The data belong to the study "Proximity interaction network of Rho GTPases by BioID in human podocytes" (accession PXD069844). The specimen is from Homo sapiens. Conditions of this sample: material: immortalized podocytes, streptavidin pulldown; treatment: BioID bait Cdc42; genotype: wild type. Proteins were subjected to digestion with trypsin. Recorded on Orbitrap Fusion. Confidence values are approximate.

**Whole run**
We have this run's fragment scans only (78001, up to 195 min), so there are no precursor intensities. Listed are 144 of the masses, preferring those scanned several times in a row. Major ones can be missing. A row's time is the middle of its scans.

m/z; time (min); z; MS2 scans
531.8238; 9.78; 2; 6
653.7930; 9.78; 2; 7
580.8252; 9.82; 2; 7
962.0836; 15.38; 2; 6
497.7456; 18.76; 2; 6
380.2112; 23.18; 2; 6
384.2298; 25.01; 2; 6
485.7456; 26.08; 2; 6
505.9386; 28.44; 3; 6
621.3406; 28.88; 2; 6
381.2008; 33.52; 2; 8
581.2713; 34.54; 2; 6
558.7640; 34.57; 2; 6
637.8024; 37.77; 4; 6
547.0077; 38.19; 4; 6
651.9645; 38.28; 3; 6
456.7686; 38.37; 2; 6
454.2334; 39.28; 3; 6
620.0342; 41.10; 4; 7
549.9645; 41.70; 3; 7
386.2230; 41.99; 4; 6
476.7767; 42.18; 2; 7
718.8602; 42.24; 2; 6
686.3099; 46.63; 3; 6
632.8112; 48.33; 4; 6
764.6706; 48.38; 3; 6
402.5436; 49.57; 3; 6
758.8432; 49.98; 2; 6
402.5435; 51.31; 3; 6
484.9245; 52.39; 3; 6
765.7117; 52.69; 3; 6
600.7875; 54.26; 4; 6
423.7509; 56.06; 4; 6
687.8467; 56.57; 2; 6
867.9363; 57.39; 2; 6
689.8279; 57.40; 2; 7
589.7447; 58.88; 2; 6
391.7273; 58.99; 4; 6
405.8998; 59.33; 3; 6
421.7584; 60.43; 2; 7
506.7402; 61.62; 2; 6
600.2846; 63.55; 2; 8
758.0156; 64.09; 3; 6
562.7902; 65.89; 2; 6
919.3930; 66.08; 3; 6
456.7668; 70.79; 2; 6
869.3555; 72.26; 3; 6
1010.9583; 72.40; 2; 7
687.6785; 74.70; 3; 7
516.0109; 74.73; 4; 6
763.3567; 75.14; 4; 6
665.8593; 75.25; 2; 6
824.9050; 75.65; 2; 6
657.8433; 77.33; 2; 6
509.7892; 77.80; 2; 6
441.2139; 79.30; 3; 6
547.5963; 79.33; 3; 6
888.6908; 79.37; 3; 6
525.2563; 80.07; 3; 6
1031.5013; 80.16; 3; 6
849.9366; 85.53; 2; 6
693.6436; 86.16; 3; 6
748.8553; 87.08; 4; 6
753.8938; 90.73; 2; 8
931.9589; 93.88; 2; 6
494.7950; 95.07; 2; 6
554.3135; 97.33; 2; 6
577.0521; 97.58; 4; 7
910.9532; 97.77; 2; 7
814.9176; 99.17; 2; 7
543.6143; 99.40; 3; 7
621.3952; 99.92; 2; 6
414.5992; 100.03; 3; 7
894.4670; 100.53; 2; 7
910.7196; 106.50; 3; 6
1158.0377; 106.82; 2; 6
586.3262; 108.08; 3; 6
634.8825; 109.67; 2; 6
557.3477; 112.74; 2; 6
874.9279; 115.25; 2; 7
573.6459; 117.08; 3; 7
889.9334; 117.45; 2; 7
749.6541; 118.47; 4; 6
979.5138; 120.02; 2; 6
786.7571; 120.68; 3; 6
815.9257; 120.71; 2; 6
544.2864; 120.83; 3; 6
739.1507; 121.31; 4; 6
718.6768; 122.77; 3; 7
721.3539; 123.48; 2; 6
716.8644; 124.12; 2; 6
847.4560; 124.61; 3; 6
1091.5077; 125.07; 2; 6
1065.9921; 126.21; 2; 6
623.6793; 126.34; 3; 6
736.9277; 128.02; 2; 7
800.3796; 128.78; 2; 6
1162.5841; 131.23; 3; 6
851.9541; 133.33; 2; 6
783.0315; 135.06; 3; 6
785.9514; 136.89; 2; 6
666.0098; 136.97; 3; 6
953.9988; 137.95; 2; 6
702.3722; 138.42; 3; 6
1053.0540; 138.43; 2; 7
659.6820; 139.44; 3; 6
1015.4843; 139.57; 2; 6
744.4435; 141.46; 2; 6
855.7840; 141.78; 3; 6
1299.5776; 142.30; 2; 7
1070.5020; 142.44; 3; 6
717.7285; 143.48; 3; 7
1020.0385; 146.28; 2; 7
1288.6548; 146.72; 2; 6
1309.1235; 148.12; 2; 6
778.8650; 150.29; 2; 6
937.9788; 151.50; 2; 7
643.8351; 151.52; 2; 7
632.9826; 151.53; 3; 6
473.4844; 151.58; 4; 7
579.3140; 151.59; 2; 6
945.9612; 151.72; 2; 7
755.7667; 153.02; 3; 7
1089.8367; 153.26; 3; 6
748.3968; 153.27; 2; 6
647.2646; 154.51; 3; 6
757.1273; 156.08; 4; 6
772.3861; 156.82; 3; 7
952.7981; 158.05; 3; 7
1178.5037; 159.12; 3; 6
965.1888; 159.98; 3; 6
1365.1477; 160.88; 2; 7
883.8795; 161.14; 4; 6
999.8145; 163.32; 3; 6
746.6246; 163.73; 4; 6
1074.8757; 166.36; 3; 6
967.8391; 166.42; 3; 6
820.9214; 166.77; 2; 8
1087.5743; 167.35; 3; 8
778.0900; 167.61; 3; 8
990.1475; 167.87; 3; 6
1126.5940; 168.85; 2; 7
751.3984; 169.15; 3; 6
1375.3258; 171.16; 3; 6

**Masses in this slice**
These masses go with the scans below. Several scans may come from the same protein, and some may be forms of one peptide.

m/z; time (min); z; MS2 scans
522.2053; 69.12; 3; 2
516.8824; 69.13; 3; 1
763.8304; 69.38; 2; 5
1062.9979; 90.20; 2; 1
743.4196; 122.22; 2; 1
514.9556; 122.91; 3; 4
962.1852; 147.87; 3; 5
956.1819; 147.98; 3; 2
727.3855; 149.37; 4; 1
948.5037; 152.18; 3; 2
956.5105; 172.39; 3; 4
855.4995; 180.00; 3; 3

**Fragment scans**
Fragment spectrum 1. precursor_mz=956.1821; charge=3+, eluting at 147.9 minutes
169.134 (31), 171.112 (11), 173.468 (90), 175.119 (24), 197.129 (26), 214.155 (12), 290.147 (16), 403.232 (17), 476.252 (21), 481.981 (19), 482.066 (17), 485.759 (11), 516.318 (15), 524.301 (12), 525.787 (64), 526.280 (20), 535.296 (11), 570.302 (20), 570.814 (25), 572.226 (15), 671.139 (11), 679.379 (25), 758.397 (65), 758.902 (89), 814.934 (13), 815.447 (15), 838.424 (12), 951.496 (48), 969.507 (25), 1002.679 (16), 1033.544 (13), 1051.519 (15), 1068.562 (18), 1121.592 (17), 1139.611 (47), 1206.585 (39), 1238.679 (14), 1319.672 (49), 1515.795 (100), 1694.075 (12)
Peak labels: {"y1": 175.119, "y2": 290.147, "y3": 403.232, "y4": 516.318, "y5": 679.379, "y10": 1206.585, "y11": 1319.672, "y13": 1515.795, "y13 2+": 758.397, "y14 2+": 814.934, "b10": 969.507, "b11": 1068.562, "b12": 1139.611, "b13": 1238.679, "b10-H2O": 951.496, "b12-H2O": 1121.592, "a2": 214.155, "int PV-CO": 169.134, "int LG": 171.112, "int PV": 197.129, "y13 2+ M+1": 758.902}
Likeliest peptide: QILGQLDGGSVAVLPVID(-h2o)STNQYLLDR [unlikely, 20%] or QILGQLDGGSVAVLPVIDST(-h2o)NQYLLDR [unlikely, 10%] or QILGQLDGGSVAVLPVIDS(-h2o)TNQYLLDR [unlikely, 10%]
Positional isomers that this scan does not fully resolve.
Source protein: Bifunctional ligase/repressor BirA (birA, P06709, Escherichia coli), a common contaminant, if the peptide is right

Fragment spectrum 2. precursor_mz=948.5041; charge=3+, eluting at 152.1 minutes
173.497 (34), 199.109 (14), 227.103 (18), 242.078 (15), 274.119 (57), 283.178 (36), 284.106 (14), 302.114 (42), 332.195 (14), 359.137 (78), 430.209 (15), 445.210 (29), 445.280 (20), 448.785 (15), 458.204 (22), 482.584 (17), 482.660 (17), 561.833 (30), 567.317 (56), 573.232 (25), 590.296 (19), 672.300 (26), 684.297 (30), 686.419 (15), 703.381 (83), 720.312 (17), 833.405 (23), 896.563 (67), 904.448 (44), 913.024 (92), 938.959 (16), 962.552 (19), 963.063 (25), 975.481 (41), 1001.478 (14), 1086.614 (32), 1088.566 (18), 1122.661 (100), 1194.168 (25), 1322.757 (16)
Peak labels: {"y3": 332.195, "y4": 445.280, "y6": 686.419, "y8": 896.563, "y8 2+": 448.785, "y10": 1122.661, "y10 2+": 561.833, "y17 2+": 913.024, "y18 2+": 962.552, "y20 2+": 1086.614, "b2": 302.114, "b3": 359.137, "b4": 458.204, "b5": 573.232, "b6": 672.300, "b2-H2O": 284.106, "b9-H2O": 1001.478, "a2": 274.119, "a4": 430.209, "int PE-CO": 199.109, "int PE": 227.103, "int PGK": 283.178, "int PGKGYS": 590.296}
Likeliest peptide: DWGVDVFTVPGKGYSLPEPIQLLNAK [confident, 99%]
Source protein: Bifunctional ligase/repressor BirA (birA, P06709, Escherichia coli), a common contaminant

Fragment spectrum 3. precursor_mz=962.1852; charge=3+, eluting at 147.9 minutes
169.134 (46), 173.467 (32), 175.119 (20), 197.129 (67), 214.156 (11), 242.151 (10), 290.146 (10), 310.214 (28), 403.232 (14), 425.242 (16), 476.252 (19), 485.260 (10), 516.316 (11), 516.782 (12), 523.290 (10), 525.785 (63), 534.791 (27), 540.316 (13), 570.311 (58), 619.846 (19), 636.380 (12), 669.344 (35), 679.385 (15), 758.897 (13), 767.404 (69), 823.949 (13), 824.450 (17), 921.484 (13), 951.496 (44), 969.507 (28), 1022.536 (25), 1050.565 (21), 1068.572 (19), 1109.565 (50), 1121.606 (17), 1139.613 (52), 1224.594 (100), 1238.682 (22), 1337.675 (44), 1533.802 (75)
Peak labels: {"y1": 175.119, "y2": 290.146, "y3": 403.232, "y4": 516.316, "y5": 679.385, "y7": 921.484, "y8": 1022.536, "y9": 1109.565, "y10": 1224.594, "y11": 1337.675, "y11 2+": 669.344, "y13": 1533.802, "y13 2+": 767.404, "y14 2+": 823.949, "b2": 242.151, "b5": 540.316, "b10": 969.507, "b11": 1068.572, "b12": 1139.613, "b13": 1238.682, "y13-NH3 2+": 758.897, "b5-NH3": 523.290, "b6-NH3": 636.380, "b10-H2O": 951.496, "b11-H2O": 1050.565, "b12-H2O": 1121.606, "a2": 214.156, "int PV-CO": 169.134, "int PV": 197.129, "int VLP": 310.214, "int PVID": 425.242, "y14 2+ M+1": 824.450}
Likeliest peptide: QILGQLDGGSVAVLPVIDSTNQYLLDR [confident, 99%]
Source protein: Bifunctional ligase/repressor BirA (birA, P06709, Escherichia coli), a common contaminant

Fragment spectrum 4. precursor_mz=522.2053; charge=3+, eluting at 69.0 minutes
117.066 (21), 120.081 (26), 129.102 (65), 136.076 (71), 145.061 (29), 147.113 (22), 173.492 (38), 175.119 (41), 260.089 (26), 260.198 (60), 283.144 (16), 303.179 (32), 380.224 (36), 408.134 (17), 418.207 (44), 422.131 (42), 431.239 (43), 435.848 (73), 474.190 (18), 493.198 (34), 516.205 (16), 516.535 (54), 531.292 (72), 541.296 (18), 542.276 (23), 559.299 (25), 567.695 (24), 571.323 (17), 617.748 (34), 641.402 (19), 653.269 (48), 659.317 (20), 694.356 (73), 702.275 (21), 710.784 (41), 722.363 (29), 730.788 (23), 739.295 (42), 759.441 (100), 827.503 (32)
Peak labels: {"y1": 175.119, "y3": 303.179, "y4": 431.239, "y5": 559.299, "y6": 722.363, "y10 2+": 617.748, "y11 2+": 653.269, "y11 3+": 435.848, "y12 2+": 710.784, "y12 3+": 474.190, "y13 2+": 739.295, "y13 3+": 493.198, "b2": 145.061, "b3": 260.089, "y5-NH3": 542.276, "y12-NH3 2+": 702.275, "y13-NH3 2+": 730.788, "a2": 117.066, "p-H2O 3+": 516.205, "p-NH3 3+": 516.535, "imm Y": 136.076}
Likeliest peptide: SGDAC(cm)IAEYQQAGR and a calcium ion in place of two protons (+37.947 Da), position not fixed by the fragments [probable, 90%]
Source protein: Bifunctional ligase/repressor BirA (birA, P06709, Escherichia coli), a common contaminant

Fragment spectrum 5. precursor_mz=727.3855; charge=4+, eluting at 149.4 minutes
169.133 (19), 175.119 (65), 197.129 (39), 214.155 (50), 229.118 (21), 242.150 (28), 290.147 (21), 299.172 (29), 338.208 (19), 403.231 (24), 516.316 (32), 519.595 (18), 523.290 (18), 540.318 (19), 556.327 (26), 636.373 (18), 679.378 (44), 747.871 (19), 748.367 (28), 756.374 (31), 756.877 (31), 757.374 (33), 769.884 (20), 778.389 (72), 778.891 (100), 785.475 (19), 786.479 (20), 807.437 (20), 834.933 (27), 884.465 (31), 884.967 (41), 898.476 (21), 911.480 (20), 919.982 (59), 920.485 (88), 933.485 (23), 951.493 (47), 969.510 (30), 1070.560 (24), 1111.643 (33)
Relative to scan 3, this peptide measures about 21.98 Da heavier. The peaks in common include scan 3's b2, b5, b10, y1, y2, y3, y4 and y5. Shifted by that mass, divided by the ion's charge: that scan's y13 2+ to 778.389, y14 2+ to 834.933.
Peak labels: {"y1": 175.119, "y2": 290.147, "y3": 403.231, "y4": 516.316, "y5": 679.378, "y6": 807.437, "y13 2+": 778.389, "y14 2+": 834.933, "y15 2+": 884.465, "y16 2+": 919.982, "b2": 242.150, "b5": 540.318, "b10": 969.510, "y13-NH3 2+": 769.884, "y16-NH3 2+": 911.480, "b3-NH3": 338.208, "b5-NH3": 523.290, "b6-NH3": 636.373, "b10-H2O": 951.493, "a2": 214.155, "int PV-CO": 169.133, "int PV": 197.129, "int LD": 229.118, "int LGQ": 299.172, "y13 2+ M+1": 778.891, "y15 2+ M+1": 884.967, "y16 2+ M+1": 920.485}
Likeliest peptide: QILGQLDGGSVAVLPVIDSTNQYLLDR + a sodium ion in place of a proton (+21.982 Da) (site open) [probable, 90%]
Source protein: Bifunctional ligase/repressor BirA (birA, P06709, Escherichia coli), a common contaminant

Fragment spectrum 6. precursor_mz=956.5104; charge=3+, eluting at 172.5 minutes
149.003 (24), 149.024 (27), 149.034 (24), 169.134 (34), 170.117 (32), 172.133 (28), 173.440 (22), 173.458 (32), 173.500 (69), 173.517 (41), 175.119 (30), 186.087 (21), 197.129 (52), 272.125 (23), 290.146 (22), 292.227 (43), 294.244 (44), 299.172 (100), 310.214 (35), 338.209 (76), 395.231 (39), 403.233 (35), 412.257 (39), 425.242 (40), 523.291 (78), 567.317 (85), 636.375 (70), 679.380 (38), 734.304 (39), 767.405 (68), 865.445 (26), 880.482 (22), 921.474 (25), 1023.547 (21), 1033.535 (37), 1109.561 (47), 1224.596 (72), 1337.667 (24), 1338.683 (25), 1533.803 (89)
Against scan 3, the neutral mass is about 17.02 Da lighter. Shared peaks include scan 3's y3, y5, y7, y9, y10, y11, y13 and y13 2+. Moved by the same mass: that scan's b5 to 523.291.
Peak labels: {"y1": 175.119, "y2": 290.146, "y3": 403.233, "y5": 679.380, "y7": 921.474, "y9": 1109.561, "y10": 1224.596, "y11": 1337.667, "y13": 1533.803, "y13 2+": 767.405, "b3": 338.209, "b4": 395.231, "b5": 523.291, "b6": 636.375, "b9": 865.445, "b11-H2O": 1033.535, "a2": 197.129, "a3": 310.214, "int GQ": 186.087, "int LGQ": 299.172, "int ILGQ": 412.257, "int PVID": 425.242}
Likeliest peptide: (pyro)-QILGQLDGGSVAVLPVIDSTNQYLLDR [confident, 99%]
Source protein: Bifunctional ligase/repressor BirA (birA, P06709, Escherichia coli), a common contaminant

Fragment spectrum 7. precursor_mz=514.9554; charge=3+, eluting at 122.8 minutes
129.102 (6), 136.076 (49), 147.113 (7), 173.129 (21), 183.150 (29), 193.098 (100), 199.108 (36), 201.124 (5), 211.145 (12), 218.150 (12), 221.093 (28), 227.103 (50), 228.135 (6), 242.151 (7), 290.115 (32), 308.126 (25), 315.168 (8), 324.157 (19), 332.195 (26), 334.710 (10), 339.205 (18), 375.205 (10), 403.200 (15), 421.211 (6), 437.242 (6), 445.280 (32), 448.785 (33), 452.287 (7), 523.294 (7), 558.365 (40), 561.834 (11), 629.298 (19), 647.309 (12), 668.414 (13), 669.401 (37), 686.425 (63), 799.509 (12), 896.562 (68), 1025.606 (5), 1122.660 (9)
Relative to scan 2, the neutral mass is about 1300.65 Da lighter. The peaks in common include scan 2's y3, y4, y6, y8, y8 2+, y10 and y10 2+.
Peak labels: {"y1": 147.113, "y2": 218.150, "y3": 332.195, "y4": 445.280, "y5": 558.365, "y6": 686.425, "y7": 799.509, "y8": 896.562, "y8 2+": 448.785, "y9": 1025.606, "y10": 1122.660, "y10 2+": 561.834, "b2": 221.093, "b3": 308.126, "b4": 421.211, "b6": 647.309, "y1-H2O": 129.102, "y2-NH3": 201.124, "y3-NH3": 315.168, "y6-NH3": 669.401, "b3-H2O": 290.115, "b4-H2O": 403.200, "b6-H2O": 629.298, "a2": 193.098, "int LP-CO": 183.150, "int PE-CO": 199.108, "int LP": 211.145, "int PE": 227.103, "int LN": 228.135, "int IQ": 242.151, "int PEP": 324.157, "int PIQ": 339.205, "int LPEP": 437.242, "int PIQL": 452.287, "imm Y": 136.076}
Likeliest peptide: GYSLPEPIQLLNAK [confident, 99%]
Source protein: Bifunctional ligase/repressor BirA (birA, P06709, Escherichia coli), a common contaminant

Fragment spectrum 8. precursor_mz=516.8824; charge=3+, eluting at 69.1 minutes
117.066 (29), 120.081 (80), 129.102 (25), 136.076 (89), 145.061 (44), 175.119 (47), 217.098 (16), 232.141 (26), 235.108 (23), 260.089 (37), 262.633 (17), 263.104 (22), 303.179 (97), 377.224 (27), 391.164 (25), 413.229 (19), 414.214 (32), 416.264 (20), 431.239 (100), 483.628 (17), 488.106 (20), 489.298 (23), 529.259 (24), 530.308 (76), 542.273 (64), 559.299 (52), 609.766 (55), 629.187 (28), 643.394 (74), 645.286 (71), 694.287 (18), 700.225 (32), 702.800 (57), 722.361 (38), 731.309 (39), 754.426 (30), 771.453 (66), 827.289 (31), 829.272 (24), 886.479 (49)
Compared with scan 4, this peptide measures about 15.97 Da lighter. The peaks in common include scan 4's b2, b3, y1, y3, y4, y5 and y6. Shifted by that mass, divided by the ion's charge: that scan's y10 2+ to 609.766, y11 2+ to 645.286, y12 2+ to 702.800, y13 2+ to 731.309.
Peak labels: {"y1": 175.119, "y2": 232.141, "y3": 303.179, "y4": 431.239, "y5": 559.299, "y6": 722.361, "y9 2+": 529.259, "y10 2+": 609.766, "y11 2+": 645.286, "y12 2+": 702.800, "y13 2+": 731.309, "b2": 145.061, "b3": 260.089, "b8": 827.289, "y4-H2O": 413.229, "y4-NH3": 414.214, "y5-NH3": 542.273, "y12-NH3 2+": 694.287, "a2": 117.066, "imm Y": 136.076}
Likeliest peptide: SGDAC(cm)IAEYQQAGR plus a sodium ion in place of a proton (+21.982 Da), site not determined [probable, 90%]
Source protein: Bifunctional ligase/repressor BirA (birA, P06709, Escherichia coli), a common contaminant

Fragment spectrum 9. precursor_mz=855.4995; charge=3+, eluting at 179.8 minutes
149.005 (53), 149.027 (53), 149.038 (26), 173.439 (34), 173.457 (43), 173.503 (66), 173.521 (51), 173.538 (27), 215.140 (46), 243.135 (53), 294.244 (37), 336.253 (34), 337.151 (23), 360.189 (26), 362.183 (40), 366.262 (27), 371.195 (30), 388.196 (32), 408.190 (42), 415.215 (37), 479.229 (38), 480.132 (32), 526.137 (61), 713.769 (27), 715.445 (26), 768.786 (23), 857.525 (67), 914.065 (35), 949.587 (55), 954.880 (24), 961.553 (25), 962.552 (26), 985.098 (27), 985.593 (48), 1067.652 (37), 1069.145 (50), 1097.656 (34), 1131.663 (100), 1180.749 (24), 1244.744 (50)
Peak labels: {"y6": 715.445, "y8": 961.553, "y10": 1131.663, "y11": 1244.744, "y16 2+": 857.525, "y17 2+": 914.065, "y18 2+": 949.587, "y19 2+": 985.098, "y21 2+": 1069.145, "y22 2+": 1097.656, "b2": 243.135, "b3": 371.195, "y11-CH4SO": 1180.749, "a2": 215.140, "y8 M+1": 962.552, "y19 2+ M+1": 985.593}
Likeliest peptide: LEQGPAAAIGLSLVIGIVM(ox)AEVLRK [probable, 90%]
Source protein: Bifunctional ligase/repressor BirA (birA, P06709, Escherichia coli), a common contaminant

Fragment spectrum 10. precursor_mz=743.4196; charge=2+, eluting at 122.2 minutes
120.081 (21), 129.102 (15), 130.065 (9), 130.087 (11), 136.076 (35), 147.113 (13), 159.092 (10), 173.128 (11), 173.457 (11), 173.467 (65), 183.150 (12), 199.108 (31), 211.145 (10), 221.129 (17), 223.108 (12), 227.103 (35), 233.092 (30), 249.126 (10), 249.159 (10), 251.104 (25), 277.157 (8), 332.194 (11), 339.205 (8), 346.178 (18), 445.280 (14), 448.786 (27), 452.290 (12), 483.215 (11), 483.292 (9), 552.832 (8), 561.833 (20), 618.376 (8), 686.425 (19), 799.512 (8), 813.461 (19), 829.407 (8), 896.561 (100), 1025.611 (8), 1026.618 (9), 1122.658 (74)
Relative to scan 7, this peptide measures about 57.02 Da lighter. Recurring here: that scan's y4, y6, y7, y8, y8 2+, y9, y10 and y10 2+. Shifted by that mass: scan 7's b3 to 251.104 (b2 here).
Peak labels: {"y1": 147.113, "y3": 332.194, "y4": 445.280, "y6": 686.425, "y7": 799.512, "y8": 896.561, "y8 2+": 448.786, "y9": 1025.611, "y10": 1122.658, "y10 2+": 561.833, "y11 2+": 618.376, "b2": 251.104, "y1-H2O": 129.102, "y1-NH3": 130.087, "y10-H2O 2+": 552.832, "b2-H2O": 233.092, "b3-H2O": 346.178, "a2": 223.108, "int LP-CO": 183.150, "int PE-CO": 199.108, "int LP": 211.145, "int PE": 227.103, "int PIQ": 339.205, "int PIQL": 452.290, "imm Y": 136.076, "y9 M+1": 1026.618}
Likeliest peptide: YSLPEPIQLLNAK [confident, 99%]
Source protein: Bifunctional ligase/repressor BirA (birA, P06709, Escherichia coli), a common contaminant

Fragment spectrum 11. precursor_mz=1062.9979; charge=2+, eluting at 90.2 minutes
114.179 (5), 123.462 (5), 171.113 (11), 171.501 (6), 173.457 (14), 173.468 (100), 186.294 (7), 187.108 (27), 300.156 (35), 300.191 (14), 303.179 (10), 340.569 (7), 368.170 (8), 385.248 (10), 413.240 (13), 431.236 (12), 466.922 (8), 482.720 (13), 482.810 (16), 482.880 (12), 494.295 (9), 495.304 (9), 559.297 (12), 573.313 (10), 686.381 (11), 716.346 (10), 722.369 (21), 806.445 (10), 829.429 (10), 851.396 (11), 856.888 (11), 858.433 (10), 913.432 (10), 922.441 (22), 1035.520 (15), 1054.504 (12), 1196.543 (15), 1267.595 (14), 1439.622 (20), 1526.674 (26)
Compared with scan 4, the neutral mass is about 560.39 Da heavier. Shared peaks include that scan's y3, y4, y5 and y6.
Peak labels: {"y3": 303.179, "y4": 431.236, "y5": 559.297, "y6": 722.369, "y7": 851.396, "y8": 922.441, "y9": 1035.520, "y10": 1196.543, "y11": 1267.595, "y13": 1439.622, "y14": 1526.674, "y15 2+": 856.888, "y16 2+": 913.432, "b2": 171.113, "b3": 300.156, "b4": 413.240, "b6": 686.381, "b8": 858.433, "a4": 385.248, "p-NH3 2+": 1054.504, "int LK(cm)": 300.191}
Likeliest peptide: IGELK(cm)SGDAC(cm)IAEYQQAGR [likely, 75%]
Source protein: Bifunctional ligase/repressor BirA (birA, P06709, Escherichia coli), a common contaminant, if the peptide is right

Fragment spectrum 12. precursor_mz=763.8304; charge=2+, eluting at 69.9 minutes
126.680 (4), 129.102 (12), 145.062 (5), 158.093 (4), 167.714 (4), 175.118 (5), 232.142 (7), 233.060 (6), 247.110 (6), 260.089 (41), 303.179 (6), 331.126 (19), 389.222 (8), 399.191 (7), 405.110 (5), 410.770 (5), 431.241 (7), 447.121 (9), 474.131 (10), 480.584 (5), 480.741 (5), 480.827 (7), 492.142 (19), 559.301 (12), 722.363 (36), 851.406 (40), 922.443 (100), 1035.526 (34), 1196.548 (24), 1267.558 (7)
Compared with scan 8, this peptide measures about 21.98 Da lighter. Shared peaks include scan 8's b2, b3, y1, y2, y3, y4, y5 and y6.
Peak labels: {"y1": 175.118, "y2": 232.142, "y3": 303.179, "y4": 431.241, "y5": 559.301, "y6": 722.363, "y7": 851.406, "y8": 922.443, "y9": 1035.526, "y10": 1196.548, "b2": 145.062, "b3": 260.089, "b4": 331.126, "b5": 492.142, "y1-NH3": 158.093, "b5-H2O": 474.131, "int AC(cm)": 233.060, "int GDAC(cm)": 405.110}
Likeliest peptide: SGDAC(cm)IAEYQQAGR [confident, 99%]
Source protein: Bifunctional ligase/repressor BirA (birA, P06709, Escherichia coli), a common contaminant

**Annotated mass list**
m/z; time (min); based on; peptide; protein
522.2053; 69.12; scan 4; SGDAC(cm)IAEYQQAGR, carrying a calcium ion in place of two protons (+37.947 Da) at an undetermined site; birA of Escherichia coli, a contaminant
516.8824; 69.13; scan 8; SGDAC(cm)IAEYQQAGR with a sodium ion in place of a proton (+21.982 Da) (unlocalised); birA of Escherichia coli, a contaminant
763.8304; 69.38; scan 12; SGDAC(cm)IAEYQQAGR; birA of Escherichia coli, a contaminant
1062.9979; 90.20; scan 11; IGELK(cm)SGDAC(cm)IAEYQQAGR (uncertain); birA of Escherichia coli, a contaminant, if the peptide is right
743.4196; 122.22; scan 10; YSLPEPIQLLNAK; birA of Escherichia coli, a contaminant
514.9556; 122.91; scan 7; GYSLPEPIQLLNAK; birA of Escherichia coli, a contaminant
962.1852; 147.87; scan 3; QILGQLDGGSVAVLPVIDSTNQYLLDR; birA of Escherichia coli, a contaminant
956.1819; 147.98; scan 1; QILGQLDGGSVAVLPVID(-h2o)STNQYLLDR (only a guess); birA of Escherichia coli, a contaminant, if the peptide is right
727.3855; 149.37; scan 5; QILGQLDGGSVAVLPVIDSTNQYLLDR and a sodium ion in place of a proton (+21.982 Da), position not fixed by the fragments; birA of Escherichia coli, a contaminant
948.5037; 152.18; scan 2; DWGVDVFTVPGKGYSLPEPIQLLNAK; birA of Escherichia coli, a contaminant
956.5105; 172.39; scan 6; (pyro)-QILGQLDGGSVAVLPVIDSTNQYLLDR; birA of Escherichia coli, a contaminant
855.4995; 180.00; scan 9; LEQGPAAAIGLSLVIGIVM(ox)AEVLRK; birA of Escherichia coli, a contaminant

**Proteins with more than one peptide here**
- Scans 2, 3, 4, 5, 6, 7, 8, 9, 10 and 12: 6 peptides of Bifunctional ligase/repressor BirA (birA, P06709, Escherichia coli), a common contaminant. These scans cover residues 45-97, 103-116 and 139-163 of its 321 residues. Scans 1 and 11 may belong here too.